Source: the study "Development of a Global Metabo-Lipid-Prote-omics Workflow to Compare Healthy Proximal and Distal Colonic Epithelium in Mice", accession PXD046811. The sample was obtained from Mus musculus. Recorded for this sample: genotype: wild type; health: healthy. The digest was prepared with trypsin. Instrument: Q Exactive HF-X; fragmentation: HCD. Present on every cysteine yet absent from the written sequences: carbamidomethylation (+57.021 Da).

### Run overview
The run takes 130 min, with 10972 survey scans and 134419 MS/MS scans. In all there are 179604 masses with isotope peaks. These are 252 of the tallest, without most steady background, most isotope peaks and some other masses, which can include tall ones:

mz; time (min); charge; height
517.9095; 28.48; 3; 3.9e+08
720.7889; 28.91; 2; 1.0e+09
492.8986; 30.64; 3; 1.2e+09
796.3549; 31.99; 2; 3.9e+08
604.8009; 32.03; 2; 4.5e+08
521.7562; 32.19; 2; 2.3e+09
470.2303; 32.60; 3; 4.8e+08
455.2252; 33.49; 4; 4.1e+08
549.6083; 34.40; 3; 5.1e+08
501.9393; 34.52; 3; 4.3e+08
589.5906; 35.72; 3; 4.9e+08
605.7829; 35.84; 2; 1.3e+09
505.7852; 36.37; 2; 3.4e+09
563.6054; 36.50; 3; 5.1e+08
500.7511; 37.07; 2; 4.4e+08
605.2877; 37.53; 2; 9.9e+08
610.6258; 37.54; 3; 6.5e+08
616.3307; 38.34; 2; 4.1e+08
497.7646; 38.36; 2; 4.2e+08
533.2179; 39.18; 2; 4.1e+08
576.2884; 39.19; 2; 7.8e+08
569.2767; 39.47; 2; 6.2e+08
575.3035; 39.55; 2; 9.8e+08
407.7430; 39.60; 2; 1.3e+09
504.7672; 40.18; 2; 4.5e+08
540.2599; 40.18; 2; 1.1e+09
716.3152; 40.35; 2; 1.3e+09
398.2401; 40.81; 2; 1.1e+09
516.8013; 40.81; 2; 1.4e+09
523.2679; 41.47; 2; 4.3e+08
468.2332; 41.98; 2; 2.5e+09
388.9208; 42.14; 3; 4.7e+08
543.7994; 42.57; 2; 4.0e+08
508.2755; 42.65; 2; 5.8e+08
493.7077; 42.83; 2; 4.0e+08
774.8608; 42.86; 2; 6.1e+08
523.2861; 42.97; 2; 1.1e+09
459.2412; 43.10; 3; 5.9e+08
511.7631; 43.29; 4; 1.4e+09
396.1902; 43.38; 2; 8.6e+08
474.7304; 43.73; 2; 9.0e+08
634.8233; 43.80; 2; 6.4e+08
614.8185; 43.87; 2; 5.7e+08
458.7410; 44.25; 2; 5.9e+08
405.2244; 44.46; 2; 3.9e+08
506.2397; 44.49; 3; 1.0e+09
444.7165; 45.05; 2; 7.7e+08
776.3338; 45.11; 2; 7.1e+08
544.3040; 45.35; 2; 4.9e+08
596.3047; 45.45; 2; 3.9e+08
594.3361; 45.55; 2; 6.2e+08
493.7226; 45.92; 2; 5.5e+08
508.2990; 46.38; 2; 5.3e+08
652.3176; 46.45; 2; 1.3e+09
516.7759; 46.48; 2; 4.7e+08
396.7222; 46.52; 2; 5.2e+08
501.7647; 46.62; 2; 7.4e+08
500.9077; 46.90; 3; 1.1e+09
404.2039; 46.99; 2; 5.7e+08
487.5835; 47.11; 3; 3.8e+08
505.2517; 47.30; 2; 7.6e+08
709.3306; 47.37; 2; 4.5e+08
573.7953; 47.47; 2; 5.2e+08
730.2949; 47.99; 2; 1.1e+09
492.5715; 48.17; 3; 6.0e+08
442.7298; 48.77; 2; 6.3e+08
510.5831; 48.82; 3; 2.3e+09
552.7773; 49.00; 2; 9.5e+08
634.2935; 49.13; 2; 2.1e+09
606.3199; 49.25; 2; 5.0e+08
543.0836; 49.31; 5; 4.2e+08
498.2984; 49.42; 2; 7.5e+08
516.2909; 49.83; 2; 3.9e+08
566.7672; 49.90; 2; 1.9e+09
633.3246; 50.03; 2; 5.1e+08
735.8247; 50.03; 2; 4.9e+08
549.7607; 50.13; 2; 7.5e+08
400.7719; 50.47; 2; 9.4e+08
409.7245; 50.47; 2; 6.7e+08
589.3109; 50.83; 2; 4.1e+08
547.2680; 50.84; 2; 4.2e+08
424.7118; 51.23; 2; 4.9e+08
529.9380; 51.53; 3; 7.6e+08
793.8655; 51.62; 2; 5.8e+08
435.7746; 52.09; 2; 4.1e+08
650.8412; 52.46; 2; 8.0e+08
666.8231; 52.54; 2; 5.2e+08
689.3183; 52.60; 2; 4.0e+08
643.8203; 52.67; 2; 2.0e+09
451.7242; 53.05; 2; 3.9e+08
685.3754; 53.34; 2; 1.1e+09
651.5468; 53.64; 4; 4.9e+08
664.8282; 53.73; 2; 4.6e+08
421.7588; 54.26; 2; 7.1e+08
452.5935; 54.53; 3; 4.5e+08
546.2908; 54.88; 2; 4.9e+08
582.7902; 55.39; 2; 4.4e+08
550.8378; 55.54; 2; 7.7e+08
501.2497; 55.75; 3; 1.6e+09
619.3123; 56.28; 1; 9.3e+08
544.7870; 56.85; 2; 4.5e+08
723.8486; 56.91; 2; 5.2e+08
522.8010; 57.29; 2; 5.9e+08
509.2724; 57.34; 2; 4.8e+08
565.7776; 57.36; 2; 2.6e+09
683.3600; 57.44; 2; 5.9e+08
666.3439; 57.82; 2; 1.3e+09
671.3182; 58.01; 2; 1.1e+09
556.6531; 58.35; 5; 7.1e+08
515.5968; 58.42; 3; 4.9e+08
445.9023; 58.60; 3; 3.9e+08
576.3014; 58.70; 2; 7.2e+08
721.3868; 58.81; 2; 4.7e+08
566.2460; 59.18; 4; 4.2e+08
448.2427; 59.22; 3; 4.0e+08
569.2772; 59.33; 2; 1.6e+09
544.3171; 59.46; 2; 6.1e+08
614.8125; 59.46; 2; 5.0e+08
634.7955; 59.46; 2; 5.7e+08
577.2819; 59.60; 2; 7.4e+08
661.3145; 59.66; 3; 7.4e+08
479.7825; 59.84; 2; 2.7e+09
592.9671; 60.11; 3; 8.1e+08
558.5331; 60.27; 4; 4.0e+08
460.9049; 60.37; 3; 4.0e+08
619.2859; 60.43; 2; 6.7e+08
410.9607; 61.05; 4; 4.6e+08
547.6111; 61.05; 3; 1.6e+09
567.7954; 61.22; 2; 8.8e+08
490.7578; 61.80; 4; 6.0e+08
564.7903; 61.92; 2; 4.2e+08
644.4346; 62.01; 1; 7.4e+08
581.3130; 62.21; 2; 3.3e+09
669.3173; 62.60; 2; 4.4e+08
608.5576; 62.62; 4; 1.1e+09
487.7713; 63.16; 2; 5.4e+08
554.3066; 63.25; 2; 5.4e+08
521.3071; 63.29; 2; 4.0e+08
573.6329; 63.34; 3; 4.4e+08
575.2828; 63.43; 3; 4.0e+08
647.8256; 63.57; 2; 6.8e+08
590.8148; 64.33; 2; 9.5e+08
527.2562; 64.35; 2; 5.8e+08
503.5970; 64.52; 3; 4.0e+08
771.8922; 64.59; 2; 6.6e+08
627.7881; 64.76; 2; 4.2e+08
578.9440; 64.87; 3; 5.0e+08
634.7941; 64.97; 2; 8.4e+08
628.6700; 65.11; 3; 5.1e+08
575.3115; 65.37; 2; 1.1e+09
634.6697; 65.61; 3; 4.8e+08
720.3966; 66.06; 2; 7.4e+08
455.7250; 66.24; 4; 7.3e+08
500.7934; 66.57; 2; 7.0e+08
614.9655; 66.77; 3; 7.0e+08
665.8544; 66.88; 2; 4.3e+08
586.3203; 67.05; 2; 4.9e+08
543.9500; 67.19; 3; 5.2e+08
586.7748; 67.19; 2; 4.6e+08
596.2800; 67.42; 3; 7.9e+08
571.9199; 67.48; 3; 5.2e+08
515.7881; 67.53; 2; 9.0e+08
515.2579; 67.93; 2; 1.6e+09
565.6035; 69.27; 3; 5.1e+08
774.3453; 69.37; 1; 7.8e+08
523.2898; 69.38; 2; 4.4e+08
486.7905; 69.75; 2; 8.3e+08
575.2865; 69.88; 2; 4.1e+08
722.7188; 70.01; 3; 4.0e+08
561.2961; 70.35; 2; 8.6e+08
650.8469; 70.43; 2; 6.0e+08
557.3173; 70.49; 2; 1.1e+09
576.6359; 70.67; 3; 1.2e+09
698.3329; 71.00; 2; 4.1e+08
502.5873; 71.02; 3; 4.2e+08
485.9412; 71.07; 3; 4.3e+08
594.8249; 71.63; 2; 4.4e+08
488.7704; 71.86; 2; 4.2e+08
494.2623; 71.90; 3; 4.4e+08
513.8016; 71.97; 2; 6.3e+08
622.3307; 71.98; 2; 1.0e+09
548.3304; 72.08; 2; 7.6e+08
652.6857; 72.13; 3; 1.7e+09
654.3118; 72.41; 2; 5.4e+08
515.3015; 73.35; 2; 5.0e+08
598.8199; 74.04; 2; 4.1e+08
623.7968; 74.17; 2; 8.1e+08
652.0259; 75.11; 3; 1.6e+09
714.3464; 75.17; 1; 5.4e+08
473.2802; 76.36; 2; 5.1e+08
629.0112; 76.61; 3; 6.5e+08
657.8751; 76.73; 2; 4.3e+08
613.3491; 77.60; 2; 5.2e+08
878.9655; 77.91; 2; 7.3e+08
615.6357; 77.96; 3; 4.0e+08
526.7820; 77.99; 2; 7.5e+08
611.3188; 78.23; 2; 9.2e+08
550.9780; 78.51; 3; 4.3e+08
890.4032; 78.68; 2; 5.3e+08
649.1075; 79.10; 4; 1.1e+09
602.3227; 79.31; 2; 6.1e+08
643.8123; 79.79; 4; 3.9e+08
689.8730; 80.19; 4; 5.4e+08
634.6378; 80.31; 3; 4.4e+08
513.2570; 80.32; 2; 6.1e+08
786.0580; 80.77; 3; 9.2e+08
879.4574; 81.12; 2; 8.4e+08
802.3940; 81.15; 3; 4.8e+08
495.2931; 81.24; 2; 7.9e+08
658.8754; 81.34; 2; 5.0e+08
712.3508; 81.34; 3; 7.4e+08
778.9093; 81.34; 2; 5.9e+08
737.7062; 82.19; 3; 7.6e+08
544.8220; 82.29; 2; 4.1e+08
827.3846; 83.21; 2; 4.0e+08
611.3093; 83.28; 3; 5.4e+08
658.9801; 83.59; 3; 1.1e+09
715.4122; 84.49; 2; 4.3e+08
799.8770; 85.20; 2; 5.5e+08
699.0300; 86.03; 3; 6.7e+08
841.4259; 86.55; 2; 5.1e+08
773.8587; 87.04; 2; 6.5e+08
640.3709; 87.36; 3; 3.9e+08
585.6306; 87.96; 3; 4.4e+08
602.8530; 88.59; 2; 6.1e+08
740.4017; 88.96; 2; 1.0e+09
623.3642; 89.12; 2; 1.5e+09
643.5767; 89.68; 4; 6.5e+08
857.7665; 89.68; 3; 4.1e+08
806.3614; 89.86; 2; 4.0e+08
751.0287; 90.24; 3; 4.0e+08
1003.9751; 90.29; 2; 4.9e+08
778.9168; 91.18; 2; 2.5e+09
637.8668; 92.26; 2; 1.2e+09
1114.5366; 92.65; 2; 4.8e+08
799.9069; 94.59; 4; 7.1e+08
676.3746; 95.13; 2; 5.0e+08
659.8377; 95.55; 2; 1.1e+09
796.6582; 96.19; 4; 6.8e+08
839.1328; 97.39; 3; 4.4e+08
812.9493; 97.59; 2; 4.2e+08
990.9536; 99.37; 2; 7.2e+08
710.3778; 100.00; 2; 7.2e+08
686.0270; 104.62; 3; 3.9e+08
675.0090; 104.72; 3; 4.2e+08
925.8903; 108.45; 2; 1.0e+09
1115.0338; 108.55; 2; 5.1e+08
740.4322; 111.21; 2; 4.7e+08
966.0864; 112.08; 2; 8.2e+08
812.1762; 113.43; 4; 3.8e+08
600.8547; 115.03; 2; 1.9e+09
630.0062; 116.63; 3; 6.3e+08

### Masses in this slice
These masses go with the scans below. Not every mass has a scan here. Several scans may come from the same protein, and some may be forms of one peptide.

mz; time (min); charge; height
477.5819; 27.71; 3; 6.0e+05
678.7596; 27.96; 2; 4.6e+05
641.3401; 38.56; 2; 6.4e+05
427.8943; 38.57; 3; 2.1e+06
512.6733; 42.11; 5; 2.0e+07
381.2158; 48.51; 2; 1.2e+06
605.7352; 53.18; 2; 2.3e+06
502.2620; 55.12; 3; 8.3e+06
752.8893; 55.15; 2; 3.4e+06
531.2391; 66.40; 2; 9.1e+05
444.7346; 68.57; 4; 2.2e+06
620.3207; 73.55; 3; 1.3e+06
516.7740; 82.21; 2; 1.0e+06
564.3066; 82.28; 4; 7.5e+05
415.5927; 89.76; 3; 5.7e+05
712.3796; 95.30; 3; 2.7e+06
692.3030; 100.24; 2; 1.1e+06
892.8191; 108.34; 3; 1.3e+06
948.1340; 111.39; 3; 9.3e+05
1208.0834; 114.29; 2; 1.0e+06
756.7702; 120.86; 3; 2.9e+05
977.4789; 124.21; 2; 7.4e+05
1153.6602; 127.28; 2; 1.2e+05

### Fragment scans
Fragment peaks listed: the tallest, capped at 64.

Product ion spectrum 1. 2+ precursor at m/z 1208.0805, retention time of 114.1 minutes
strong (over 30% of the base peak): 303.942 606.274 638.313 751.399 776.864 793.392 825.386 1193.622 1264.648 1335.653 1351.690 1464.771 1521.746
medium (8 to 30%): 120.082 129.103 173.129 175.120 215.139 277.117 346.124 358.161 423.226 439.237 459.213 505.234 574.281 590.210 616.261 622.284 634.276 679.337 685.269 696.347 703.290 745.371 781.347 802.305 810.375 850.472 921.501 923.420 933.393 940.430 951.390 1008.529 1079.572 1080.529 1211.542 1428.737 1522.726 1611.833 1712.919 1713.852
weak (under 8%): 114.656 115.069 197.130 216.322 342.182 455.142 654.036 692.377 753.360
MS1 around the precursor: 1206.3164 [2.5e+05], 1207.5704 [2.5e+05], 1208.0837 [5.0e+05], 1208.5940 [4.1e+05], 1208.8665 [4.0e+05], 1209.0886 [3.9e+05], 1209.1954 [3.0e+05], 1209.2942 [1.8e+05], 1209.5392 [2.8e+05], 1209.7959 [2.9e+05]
Labelled peaks: y13 (1351.690), y6 (751.399), y12 (1264.648), y5 (638.313), y14 (1464.771), y11 (1193.622), y10 (1079.572), b8-H2O (933.393), y9 (1008.529), y7 (850.472), y15 (1611.833), y8 (921.501), b6 (703.290), b8 (951.390), y3 (423.226), imm. F (120.082), y1-H2O (129.103), y16 (1712.919), int(TED) (346.124), b6-H2O (685.269), b2 (215.139), b4 (459.213), b2-H2O (197.130)
Assignment: LTEDDETFLSANASAVLSQFEK (0.99)
Protein: Protein LZIC (Lzic, Q8K3C3)

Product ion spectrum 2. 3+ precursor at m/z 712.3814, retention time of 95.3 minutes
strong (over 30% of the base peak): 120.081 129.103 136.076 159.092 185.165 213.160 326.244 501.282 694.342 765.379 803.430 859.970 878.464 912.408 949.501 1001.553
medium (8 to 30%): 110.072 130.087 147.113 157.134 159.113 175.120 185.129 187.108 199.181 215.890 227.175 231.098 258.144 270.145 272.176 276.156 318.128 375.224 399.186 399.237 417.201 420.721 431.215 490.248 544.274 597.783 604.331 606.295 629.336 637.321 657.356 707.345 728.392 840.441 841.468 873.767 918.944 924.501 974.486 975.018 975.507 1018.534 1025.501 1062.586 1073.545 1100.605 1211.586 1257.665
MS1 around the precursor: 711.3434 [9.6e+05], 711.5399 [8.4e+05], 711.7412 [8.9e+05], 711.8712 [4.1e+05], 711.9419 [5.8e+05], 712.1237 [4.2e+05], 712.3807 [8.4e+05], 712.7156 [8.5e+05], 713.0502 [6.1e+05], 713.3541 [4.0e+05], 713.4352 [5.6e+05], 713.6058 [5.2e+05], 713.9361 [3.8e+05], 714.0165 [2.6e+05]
Labelled peaks: y6 (694.342), y7 (765.379), y1-H2O (129.103), y9 (949.501), y16²⁺ (803.430), imm. F (120.081), y8 (878.464), int(VL) (213.160), y17²⁺ (859.970), int(VL-CO) (185.165), y10 (1062.586), y1 (147.113), y19²⁺ (975.018), b2 (187.108), y20²⁺ (1018.534), a2 (159.113), b3-H2O (270.145), b11 (1073.545), int(LA-CO) (157.134), y3 (375.224), int(TE) (231.098), y2 (276.156), y4 (490.248), b10 (974.486), b13 (1257.665), y18²⁺ (924.501), int(LA) (185.129), y5 (637.321), int(STEL) (431.215), b4 (417.201), y1-NH3 (130.087), y2-H2O (258.144), b13²⁺ (629.336), b4-H2O (399.186), int(STE) (318.128)
Assignment: VSTELGSGDKVLALAGFDVEK (0.99)
Protein: Protein LZIC (Lzic, Q8K3C3)

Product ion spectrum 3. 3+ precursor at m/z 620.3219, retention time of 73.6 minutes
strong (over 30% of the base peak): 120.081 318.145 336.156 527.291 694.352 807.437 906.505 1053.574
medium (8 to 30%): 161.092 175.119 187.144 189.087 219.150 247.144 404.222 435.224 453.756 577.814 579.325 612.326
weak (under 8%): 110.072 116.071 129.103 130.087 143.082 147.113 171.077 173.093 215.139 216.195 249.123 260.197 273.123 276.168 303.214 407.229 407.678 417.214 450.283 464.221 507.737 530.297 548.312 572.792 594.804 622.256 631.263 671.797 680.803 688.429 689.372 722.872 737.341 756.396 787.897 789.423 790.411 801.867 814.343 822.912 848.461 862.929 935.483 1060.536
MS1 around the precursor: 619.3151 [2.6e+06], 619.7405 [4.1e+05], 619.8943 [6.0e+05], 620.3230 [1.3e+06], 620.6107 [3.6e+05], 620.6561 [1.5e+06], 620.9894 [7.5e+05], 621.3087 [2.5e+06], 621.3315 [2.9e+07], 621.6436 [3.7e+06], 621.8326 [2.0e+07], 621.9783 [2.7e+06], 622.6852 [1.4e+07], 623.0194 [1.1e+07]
Labelled peaks: imm. F (120.081), a2 (187.144), y1 (175.119), y14²⁺ (822.912), b2 (215.139), imm. H (110.072), y12²⁺ (722.872), y8 (1060.536), y5 (689.372)
Assignment: TLAEGDVLSFHHITYR (0.90)
Protein: Broad substrate specificity ATP-binding cassette transporter ABCG2 (Abcg2, Q7TMS5)

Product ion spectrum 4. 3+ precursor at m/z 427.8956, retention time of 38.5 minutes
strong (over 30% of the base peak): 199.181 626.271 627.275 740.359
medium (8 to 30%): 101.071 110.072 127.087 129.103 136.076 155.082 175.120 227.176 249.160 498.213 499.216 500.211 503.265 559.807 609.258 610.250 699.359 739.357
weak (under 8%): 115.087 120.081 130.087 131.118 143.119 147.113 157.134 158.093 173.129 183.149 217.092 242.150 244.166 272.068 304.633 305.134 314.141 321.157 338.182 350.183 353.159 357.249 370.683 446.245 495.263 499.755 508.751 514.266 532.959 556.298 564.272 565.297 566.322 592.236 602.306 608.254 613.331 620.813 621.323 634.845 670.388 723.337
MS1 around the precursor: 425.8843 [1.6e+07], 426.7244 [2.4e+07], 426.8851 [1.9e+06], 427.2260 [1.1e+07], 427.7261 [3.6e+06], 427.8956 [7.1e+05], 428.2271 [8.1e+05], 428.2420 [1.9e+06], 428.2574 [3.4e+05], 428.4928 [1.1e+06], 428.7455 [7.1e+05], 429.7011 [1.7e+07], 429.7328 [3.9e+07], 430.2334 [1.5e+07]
Labelled peaks: imm. Y (136.076), y9²⁺ (503.265), y1 (175.120), y10²⁺ (559.807), a2 (249.160), y2 (338.182), y8²⁺ (446.245), y1-NH3 (158.093), y2-NH3 (321.157)
Assignment: YLNAATGRPYR (0.90)
Protein: Protein FMC1 homolog (Fmc1, Q9CR13)

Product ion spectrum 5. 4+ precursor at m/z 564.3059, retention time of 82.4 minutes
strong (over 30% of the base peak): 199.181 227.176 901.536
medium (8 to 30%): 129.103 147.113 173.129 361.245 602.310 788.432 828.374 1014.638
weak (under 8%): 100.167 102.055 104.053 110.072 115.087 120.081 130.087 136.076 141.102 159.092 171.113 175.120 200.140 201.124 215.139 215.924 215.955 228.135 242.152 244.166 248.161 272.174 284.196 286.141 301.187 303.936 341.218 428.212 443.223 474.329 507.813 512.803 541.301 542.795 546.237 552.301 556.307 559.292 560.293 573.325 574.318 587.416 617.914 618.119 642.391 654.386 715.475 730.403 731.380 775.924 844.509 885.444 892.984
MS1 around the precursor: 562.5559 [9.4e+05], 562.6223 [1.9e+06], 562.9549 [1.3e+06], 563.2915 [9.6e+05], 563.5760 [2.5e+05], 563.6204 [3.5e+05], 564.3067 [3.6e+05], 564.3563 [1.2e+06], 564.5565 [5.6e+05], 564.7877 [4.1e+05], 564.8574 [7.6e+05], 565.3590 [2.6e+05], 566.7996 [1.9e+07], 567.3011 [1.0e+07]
Labelled peaks: y1-H2O (129.103), y1 (147.113), y2 (244.166), imm. F (120.081), y5 (573.325), y1-NH3 (130.087), imm. H (110.072), a1 (102.055), y5-NH3 (556.307)
Assignment: EFRLPIGNHFDKNITDIPK (0.60)
Protein: NADH dehydrogenase [ubiquinone] 1 alpha subcomplex assembly factor 4 (Ndufaf4, Q9D1H6), if the peptide is right
Probable co-eluting peptide: LLGEQIILTK/2 at m/z 564.36, with b2 (227.176), y2 (248.161), b3 (284.196), y3 (361.245), y4 (474.329), b5 (541.301), y5 (587.416), b6 (654.386), y6 (715.475), y7 (844.509), y8 (901.536)

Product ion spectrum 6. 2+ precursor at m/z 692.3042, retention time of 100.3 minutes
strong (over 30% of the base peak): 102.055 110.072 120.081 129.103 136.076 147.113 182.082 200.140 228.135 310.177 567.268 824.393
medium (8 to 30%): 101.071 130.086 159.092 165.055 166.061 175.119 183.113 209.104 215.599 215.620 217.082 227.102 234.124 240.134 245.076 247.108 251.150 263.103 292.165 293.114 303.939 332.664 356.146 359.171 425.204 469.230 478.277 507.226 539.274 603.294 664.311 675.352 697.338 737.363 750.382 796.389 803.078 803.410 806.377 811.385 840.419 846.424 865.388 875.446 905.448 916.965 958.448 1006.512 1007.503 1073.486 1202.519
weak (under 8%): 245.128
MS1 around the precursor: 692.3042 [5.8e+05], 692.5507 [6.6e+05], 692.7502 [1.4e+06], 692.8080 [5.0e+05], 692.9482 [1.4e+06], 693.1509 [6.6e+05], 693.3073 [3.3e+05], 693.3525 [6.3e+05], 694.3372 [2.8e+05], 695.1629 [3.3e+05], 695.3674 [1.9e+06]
Labelled peaks: imm. Y (136.076), imm. H (110.072), imm. F (120.081), imm. E (102.055), b5 (567.268), y1 (182.082), b6 (664.311), b7 (811.385), y2-H2O (293.114), int(PNF) (359.171), int(PFFD) (507.226), b2 (209.104), b8 (958.448), b9 (1073.486), int(PNFPF) (603.294), b6²⁺ (332.664), a5 (539.274), b10 (1202.519)
Assignment: AHPNFPFFDEY (0.99)
Protein: Aldo-keto reductase family 1 member C18 (Akr1c18, Q8K023)

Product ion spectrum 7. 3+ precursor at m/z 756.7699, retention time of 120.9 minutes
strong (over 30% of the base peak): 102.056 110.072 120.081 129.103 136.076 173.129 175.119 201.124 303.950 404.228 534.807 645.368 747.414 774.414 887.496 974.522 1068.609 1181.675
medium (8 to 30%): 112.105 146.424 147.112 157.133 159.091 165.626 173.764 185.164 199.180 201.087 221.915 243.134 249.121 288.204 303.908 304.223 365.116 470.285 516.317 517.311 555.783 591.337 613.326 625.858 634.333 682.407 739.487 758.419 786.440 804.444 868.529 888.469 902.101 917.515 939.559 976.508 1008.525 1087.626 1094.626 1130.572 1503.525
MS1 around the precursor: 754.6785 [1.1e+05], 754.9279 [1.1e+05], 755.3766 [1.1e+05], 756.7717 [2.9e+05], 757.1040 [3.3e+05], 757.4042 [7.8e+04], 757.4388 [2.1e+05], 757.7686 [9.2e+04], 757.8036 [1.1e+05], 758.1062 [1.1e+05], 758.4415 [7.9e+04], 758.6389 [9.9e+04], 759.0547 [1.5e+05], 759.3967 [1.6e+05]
Labelled peaks: y6 (645.368), y7 (774.414), b10 (1068.609), b2-NH3²⁺ (120.081), y9 (974.522), y8 (887.496), y3 (404.228), b11 (1181.675), b10²⁺ (534.807), int(LS-CO) (173.129), int(LS) (201.124), y1 (175.119), imm. E (102.056), y10 (1087.626), b7 (739.487), b13-H2O²⁺ (682.407), y4 (517.311), int(EA) (201.087), int(LE) (243.134), b9 (939.559), b8 (868.529), b9²⁺ (470.285)
Assignment: RVLSLGLEAEILSLEGAITQR (0.99)
Protein: E3 ubiquitin-protein ligase TRIM56 (Trim56, Q80VI1)

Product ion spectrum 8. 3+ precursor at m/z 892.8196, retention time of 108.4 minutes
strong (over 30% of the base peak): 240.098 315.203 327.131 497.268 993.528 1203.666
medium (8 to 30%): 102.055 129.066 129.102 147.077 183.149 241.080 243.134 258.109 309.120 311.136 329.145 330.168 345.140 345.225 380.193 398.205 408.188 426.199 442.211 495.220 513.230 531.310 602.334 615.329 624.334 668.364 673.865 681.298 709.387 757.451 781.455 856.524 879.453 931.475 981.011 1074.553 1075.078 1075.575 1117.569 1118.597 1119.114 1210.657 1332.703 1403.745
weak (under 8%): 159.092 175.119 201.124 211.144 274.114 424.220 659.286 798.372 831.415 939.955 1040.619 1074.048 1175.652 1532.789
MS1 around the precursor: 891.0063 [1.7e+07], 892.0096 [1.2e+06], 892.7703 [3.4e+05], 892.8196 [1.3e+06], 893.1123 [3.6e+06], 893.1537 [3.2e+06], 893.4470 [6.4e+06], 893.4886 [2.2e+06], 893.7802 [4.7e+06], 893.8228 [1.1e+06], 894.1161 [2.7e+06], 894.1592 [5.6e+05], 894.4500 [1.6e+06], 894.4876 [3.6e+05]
Labelled peaks: b10 (1075.575), b14²⁺ (709.387), imm. E (102.055), b12²⁺ (624.334), b8 (879.453), b12-H2O²⁺ (615.329), b13²⁺ (673.865), y2-H2O (243.134)
Assignment: MQLHGIAQPVTAVALAATSLQADKEI (0.60)
Protein: GA-binding protein alpha chain (Gabpa, Q00422), if the peptide is right

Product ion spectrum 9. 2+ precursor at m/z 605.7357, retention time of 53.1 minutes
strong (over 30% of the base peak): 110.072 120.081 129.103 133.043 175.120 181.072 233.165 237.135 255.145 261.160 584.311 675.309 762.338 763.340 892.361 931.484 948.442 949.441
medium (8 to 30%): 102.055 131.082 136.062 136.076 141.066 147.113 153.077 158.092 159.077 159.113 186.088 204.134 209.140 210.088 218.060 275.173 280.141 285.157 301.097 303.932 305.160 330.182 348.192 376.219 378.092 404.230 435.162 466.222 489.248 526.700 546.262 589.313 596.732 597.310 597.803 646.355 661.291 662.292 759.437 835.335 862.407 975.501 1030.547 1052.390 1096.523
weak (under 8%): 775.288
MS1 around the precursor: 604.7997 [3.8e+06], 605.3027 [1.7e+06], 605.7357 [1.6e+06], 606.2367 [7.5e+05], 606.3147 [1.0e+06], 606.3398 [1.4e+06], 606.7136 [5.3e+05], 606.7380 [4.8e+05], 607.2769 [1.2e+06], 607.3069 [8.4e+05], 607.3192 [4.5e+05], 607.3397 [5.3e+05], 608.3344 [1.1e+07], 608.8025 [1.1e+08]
Labelled peaks: imm. C(cam) (133.043), imm. H (110.072), y8 (892.361), imm. F (120.081), y6 (675.309), y2 (255.145), y2-H2O (237.135), b3-H2O (301.097), y9²⁺ (526.700), y4 (489.248), b2 (159.077), y7 (835.335), a2 (131.082), y9 (1052.390), int(CGC) (378.092), b2-H2O (141.066), precursor-H2O²⁺ (596.732), imm. E (102.055)
Assignment: GTCGCGESFHV (0.99)
Protein: Iron-sulfur cluster assembly 1 homolog, mitochondrial (Isca1, Q9D924)

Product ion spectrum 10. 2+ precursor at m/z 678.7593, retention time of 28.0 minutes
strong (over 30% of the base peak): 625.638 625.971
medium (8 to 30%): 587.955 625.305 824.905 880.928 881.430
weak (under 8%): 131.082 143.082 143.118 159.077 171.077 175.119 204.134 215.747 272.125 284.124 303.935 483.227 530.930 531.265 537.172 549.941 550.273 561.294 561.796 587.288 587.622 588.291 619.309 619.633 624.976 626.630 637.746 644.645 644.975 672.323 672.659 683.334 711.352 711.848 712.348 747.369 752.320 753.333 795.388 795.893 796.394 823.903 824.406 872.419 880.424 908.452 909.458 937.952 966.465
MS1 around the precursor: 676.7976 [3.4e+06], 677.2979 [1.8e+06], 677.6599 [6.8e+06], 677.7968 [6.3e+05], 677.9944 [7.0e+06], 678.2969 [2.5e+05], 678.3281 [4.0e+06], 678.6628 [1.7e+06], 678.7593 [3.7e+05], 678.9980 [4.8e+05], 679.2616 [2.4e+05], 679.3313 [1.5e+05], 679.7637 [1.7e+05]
Labelled peaks: -
Assignment: no peptide assigned

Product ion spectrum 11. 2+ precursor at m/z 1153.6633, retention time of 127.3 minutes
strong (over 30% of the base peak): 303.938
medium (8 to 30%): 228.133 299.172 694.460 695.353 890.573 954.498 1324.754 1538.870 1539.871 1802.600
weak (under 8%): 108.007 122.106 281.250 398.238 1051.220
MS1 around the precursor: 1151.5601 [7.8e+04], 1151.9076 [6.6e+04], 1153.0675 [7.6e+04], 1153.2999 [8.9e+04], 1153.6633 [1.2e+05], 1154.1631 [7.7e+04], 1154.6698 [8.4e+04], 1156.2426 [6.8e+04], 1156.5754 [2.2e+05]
Labelled peaks: y12 (1324.754), y6 (694.460), b3 (299.172), y14 iso1 (1539.871), y8 (890.573), y14 (1538.870), b2 (228.133), b4 (398.238)
Assignment: NLAVEQLTLSAEFPVPLPVLR (0.90)
Protein: Large ribosomal subunit protein mL44 (Mrpl44, Q9CY73)

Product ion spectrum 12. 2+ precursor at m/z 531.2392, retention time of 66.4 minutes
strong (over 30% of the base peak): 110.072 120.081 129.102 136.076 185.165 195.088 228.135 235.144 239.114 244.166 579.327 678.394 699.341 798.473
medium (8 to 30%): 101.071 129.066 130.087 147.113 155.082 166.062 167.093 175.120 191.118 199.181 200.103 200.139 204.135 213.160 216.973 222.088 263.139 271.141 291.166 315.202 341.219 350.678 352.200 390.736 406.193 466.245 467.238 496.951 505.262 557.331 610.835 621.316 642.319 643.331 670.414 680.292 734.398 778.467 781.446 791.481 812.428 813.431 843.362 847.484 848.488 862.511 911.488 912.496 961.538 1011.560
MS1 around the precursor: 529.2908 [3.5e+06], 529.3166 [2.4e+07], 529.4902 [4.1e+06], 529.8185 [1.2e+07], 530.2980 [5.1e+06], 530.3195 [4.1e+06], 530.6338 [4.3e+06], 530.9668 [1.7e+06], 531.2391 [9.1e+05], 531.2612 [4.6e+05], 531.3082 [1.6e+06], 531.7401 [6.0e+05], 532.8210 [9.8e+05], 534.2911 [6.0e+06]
Labelled peaks: imm. Y (136.076), imm. F (120.081), y6 (843.362), a2 (191.118), y1 (175.120), y5 (680.292)
Assignment: AFYNDFER (0.90)
Protein: Polyunsaturated fatty acid 5-lipoxygenase (Alox5, P48999)

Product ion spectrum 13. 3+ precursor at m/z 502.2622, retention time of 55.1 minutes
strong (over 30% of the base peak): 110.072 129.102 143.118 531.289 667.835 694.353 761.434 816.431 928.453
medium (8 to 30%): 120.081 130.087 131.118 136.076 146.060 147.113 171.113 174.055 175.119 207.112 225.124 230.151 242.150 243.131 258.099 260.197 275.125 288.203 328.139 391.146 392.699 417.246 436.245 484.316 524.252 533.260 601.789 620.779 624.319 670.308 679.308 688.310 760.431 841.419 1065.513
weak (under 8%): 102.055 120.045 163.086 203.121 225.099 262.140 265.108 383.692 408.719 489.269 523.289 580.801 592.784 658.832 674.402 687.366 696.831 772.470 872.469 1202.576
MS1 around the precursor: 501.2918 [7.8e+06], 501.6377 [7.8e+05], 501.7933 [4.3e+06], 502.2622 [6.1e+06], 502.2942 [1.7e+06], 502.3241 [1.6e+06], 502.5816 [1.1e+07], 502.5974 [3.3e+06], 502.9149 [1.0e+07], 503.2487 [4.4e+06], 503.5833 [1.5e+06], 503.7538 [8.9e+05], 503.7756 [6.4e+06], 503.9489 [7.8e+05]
Labelled peaks: a2 (143.118), y1-H2O (129.102), y7 (816.431), y12²⁺ (667.835), b2 (171.113), y1 (147.113), y11²⁺ (624.319), a3 (230.151), y1-NH3 (130.087), int(SSDT) (391.146), y2 (262.140), y4 (489.269), y9²⁺ (523.289), y10²⁺ (580.801), y7²⁺ (408.719), y12-H2O²⁺ (658.832)
Assignment: GLSSDTKPMVNLDK (0.99)
Protein: SAP domain-containing ribonucleoprotein (Sarnp, Q9D1J3)
Probable co-eluting peptide: IWHHSFYNELR/3 at m/z 501.25, with y1 (175.119), y2 (288.203), y3 (417.246), y4 (531.289), y5 (694.353), y6 (841.419), y7 (928.453), y8 (1065.513), y9 (1202.576)

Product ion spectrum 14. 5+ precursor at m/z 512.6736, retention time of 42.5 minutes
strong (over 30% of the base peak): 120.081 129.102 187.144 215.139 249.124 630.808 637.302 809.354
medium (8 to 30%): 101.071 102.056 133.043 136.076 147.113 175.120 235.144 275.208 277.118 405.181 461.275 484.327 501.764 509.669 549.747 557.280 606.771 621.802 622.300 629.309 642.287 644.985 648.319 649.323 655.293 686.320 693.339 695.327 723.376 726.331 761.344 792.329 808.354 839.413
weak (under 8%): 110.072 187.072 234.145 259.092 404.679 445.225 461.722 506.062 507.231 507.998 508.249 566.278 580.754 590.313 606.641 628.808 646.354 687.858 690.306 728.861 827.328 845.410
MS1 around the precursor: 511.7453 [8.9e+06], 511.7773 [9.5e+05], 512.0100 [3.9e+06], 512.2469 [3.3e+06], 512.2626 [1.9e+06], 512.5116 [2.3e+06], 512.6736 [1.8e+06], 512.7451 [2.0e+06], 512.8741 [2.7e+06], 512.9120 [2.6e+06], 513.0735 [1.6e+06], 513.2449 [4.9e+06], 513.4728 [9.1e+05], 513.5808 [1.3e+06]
Labelled peaks: -
Assignment: unassigned

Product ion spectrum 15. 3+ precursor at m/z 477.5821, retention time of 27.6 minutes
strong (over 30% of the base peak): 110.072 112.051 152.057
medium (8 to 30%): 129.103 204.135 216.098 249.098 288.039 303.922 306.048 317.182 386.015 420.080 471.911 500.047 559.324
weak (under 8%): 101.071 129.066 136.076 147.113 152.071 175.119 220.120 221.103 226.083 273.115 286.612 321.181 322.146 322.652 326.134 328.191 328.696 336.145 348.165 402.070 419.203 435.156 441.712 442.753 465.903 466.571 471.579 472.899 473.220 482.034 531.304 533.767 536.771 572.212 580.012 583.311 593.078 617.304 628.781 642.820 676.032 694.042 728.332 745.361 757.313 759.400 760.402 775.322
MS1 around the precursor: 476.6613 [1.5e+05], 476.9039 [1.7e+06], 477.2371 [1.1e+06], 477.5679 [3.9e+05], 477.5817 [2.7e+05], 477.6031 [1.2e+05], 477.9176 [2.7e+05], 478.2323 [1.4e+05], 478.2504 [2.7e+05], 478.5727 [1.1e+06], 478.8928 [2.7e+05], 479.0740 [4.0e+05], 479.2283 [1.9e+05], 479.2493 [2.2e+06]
Labelled peaks: imm. H (110.072), y1-H2O (129.103), precursor-NH3³⁺ (471.911), b2-NH3 (249.098), y2 (204.135), y9²⁺ (533.767), precursor-H2O³⁺ (471.579), y1 (147.113), b4-NH3 (419.203), y7²⁺ (441.712), y10²⁺ (583.311), y6-NH3 (728.332), y5 (617.304), a1 (101.071), y6 (745.361), b9-H2O²⁺ (536.771), b3-NH3 (348.165), b5-H2O (531.304), b11²⁺ (642.820)
Assignment: QHVALHQEFHGK (0.99)
Protein: Protein FMC1 homolog (Fmc1, Q9CR13)

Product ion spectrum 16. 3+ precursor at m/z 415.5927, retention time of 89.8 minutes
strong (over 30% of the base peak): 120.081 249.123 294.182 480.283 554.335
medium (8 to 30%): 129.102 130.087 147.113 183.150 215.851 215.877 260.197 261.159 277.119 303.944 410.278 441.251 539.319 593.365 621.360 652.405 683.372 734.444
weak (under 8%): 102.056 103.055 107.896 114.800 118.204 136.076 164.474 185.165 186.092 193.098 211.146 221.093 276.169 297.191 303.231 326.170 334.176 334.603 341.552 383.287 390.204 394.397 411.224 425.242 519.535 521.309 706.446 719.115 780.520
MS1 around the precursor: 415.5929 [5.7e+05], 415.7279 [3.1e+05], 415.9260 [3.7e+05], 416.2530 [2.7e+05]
Labelled peaks: y4 (480.283), b5 (539.319), y1 (147.113), b6 (652.405), y1-H2O (129.102), y5 (593.365), y1-NH3 (130.087), b5-H2O²⁺ (261.159), b4 (410.278), y2 (260.197), imm. Y (136.076), int(PALE) (411.224), imm. E (102.056), int(LGY) (334.176), b5-H2O (521.309), y6 (706.446), b3 (297.191)
Assignment: KPALELLGYLK (0.99)
Protein: Small ribosomal subunit protein mS29 (Dap3, Q9ER88)

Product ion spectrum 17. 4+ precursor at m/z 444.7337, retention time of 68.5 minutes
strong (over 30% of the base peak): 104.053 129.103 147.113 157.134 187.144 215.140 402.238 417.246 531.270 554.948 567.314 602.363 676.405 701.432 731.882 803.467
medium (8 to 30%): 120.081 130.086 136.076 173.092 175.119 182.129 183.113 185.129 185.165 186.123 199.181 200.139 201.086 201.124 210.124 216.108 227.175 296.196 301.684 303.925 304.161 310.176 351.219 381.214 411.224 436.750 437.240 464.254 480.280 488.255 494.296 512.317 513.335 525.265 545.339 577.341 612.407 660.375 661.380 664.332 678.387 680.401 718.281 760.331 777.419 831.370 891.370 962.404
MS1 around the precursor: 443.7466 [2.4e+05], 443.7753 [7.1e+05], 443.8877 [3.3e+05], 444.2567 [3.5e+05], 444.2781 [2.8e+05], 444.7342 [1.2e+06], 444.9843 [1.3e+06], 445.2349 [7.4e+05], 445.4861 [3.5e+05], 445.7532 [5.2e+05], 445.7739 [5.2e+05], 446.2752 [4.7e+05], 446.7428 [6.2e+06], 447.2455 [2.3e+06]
Labelled peaks: y5 (602.363), y14³⁺ (554.948), y13³⁺ (531.270), a2 (157.134), y3 (417.246), y6 (701.432), y12²⁺ (731.882), imm. M (104.053), y1 (175.119), b2 (185.129), b7 (831.370), y6²⁺ (351.219), y5²⁺ (301.684), y4 (545.339), y12³⁺ (488.255), y2 (304.161)
Assignment: LAEMDRDLMVGKLER (0.99)
Protein: Protein LZIC (Lzic, Q8K3C3)

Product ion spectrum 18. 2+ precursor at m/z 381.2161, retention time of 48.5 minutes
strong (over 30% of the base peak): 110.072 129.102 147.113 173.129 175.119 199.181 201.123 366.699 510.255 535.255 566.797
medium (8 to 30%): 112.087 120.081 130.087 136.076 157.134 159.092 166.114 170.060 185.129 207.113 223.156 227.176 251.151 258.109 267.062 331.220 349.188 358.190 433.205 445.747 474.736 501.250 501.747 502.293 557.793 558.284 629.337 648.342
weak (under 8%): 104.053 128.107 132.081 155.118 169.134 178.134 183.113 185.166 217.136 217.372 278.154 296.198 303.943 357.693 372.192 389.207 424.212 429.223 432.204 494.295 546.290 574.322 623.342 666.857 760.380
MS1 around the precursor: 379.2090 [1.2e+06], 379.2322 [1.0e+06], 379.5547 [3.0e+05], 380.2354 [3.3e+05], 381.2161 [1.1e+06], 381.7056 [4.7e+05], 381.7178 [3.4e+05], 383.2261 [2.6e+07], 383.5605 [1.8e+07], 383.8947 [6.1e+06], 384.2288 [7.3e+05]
Labelled peaks: y1-H2O (129.102), a2 (199.181), y1 (147.113), y5 (535.255), y6 (648.342), b2 (227.176), y1-NH3 (130.087), y3 (349.188), imm. M (104.053), y2 (278.154)
Assignment: LLADAMK (0.98)
Protein: Angiotensin-converting enzyme (Ace, P09470)

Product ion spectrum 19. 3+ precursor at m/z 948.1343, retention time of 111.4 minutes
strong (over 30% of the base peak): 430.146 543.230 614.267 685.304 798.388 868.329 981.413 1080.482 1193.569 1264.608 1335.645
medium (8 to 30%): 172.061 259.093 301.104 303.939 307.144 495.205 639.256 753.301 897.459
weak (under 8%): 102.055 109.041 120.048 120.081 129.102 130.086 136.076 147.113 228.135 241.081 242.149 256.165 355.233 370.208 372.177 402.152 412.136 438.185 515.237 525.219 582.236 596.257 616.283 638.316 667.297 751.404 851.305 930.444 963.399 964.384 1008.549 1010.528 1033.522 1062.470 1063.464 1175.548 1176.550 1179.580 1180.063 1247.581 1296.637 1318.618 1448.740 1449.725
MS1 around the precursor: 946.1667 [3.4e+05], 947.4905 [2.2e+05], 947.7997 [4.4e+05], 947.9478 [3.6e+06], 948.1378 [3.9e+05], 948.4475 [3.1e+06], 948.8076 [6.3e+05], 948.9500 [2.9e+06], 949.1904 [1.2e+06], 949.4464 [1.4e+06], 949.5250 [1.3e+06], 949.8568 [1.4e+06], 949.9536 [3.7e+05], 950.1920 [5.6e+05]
Relative to scan 1, the neutral mass is about 427.23 Da heavier. Recurring here: scan 1's y5, y6 and y9.
Labelled peaks: imm. F (120.081), y1 (147.113), y1-H2O (129.102), y9 (1008.549), y5 (638.316), imm. E (102.055), b11²⁺ (616.283), y1-NH3 (130.086), y6 (751.404)
Assignment: LGEKLTEDDETFLSANASAVLSQFEK (0.60)
Protein: Protein LZIC (Lzic, Q8K3C3), if the peptide is right

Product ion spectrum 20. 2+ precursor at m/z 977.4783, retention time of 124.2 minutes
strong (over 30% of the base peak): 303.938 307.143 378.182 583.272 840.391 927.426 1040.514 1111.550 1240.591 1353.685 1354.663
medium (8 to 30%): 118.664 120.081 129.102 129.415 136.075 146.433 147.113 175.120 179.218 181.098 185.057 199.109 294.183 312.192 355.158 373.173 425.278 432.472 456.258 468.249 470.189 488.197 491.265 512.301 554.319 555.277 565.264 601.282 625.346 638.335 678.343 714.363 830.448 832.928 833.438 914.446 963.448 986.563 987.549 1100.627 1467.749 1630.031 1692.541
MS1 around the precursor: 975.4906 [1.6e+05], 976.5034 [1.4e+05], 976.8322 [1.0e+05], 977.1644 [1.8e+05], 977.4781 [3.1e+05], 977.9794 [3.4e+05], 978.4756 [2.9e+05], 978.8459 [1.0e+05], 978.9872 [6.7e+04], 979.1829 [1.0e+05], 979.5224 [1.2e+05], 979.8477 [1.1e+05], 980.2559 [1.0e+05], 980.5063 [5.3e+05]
Labelled peaks: y8 (927.426), y11 (1240.591), y10 (1111.550), y12 (1353.685), y9 (1040.514), y7 (840.391), y3 (378.182), y2 (307.143), b6-H2O (583.272), y5 (638.335), int(PTL) (312.192), imm. F (120.081), int(PT) (199.109), int(PTL-H2O) (294.183), y4 (491.265), b5-H2O (470.189), int(PTLLE) (554.319), y15²⁺ (832.928), b6 (601.282), y1 (147.113), b7 (714.363), int(PT-H2O) (181.098), b5 (488.197), int(PTLL) (425.278), b9 (914.446), b2-H2O (185.057), int(SSPT) (373.173), y1-H2O (129.102)
Assignment: DSSPTLLEALSSDFLACK (0.99)
Protein: a variant or close relative of E3 ubiquitin-protein ligase TRIM56 (Trim56, Q80VI1)

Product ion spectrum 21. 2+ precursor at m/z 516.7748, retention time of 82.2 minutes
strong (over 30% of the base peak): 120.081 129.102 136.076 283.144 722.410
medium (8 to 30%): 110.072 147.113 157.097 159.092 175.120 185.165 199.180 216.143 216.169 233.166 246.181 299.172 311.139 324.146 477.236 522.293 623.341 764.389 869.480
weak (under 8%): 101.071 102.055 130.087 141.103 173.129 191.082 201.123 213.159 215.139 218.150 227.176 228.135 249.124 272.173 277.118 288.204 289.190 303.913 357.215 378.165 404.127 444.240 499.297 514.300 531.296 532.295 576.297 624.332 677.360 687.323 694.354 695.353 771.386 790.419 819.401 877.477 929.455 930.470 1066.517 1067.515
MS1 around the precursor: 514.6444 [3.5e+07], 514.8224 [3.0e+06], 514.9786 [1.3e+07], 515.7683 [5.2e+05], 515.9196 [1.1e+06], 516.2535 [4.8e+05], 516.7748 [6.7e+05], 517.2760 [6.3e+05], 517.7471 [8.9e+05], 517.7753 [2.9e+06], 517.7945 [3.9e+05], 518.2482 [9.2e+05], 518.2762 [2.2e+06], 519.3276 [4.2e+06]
Labelled peaks: imm. Y (136.076), a2 (283.144), imm. F (120.081), y6 (722.410), y1-H2O (129.102), y5 (623.341), b2 (311.139), y7 (869.480), int(VTFE) (477.236), y2 (246.181), y1 (147.113), y4 (522.293), int(TFE) (378.165), int(TF) (249.124), int(VT) (201.123), y1-NH3 (130.087), y3-H2O (357.215), int(FE) (277.118), int(VT-CO) (173.129), imm. E (102.055)
Assignment: YFVTFEVK (0.99)
Protein: NADH dehydrogenase [ubiquinone] 1 alpha subcomplex assembly factor 4 (Ndufaf4, Q9D1H6)

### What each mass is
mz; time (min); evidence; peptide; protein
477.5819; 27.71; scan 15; QHVALHQEFHGK; Fmc1
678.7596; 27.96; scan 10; unknown; -
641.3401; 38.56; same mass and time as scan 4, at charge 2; YLNAATGRPYR; Fmc1
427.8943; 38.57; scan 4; YLNAATGRPYR; Fmc1
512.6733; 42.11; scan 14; unknown; -
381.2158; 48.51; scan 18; LLADAMK; Ace
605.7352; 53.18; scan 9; GTCGCGESFHV; Isca1
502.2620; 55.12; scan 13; GLSSDTKPMVNLDK; Sarnp
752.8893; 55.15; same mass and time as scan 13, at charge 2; GLSSDTKPMVNLDK; Sarnp
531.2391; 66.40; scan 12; AFYNDFER; Alox5
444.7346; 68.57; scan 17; LAEMDRDLMVGKLER; Lzic
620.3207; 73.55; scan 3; TLAEGDVLSFHHITYR; Abcg2
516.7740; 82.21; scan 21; YFVTFEVK; Ndufaf4
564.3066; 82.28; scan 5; EFRLPIGNHFDKNITDIPK (uncertain); Ndufaf4, if the peptide is right
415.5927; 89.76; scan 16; KPALELLGYLK; Dap3
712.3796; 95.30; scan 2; VSTELGSGDKVLALAGFDVEK; Lzic
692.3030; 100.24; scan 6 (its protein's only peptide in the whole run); AHPNFPFFDEY; Akr1c18 (rests on one peptide)
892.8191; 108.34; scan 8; MQLHGIAQPVTAVALAATSLQADKEI (uncertain); Gabpa, if the peptide is right
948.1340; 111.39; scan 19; LGEKLTEDDETFLSANASAVLSQFEK (uncertain); Lzic, if the peptide is right
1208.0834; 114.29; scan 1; LTEDDETFLSANASAVLSQFEK; Lzic
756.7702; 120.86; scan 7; RVLSLGLEAEILSLEGAITQR; Trim56
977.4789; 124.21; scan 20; DSSPTLLEALSSDFLACK; a variant or close relative of Trim56
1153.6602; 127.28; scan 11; NLAVEQLTLSAEFPVPLPVLR; Mrpl44

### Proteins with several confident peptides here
- Scans 1, 2 and 17: 3 peptides of Protein LZIC (Lzic, Q8K3C3). These scans cover residues 110-124 and 145-187 of its 190 residues. Scan 19 may belong here too.
- Scans 4 and 15: 2 peptides of Protein FMC1 homolog (Fmc1, Q9CR13). These scans cover residues 20-30 and 75-86 of its 113 residues.
- Scans 7 and 20: 2 peptides of E3 ubiquitin-protein ligase TRIM56 (Trim56, Q80VI1) or of its close relatives.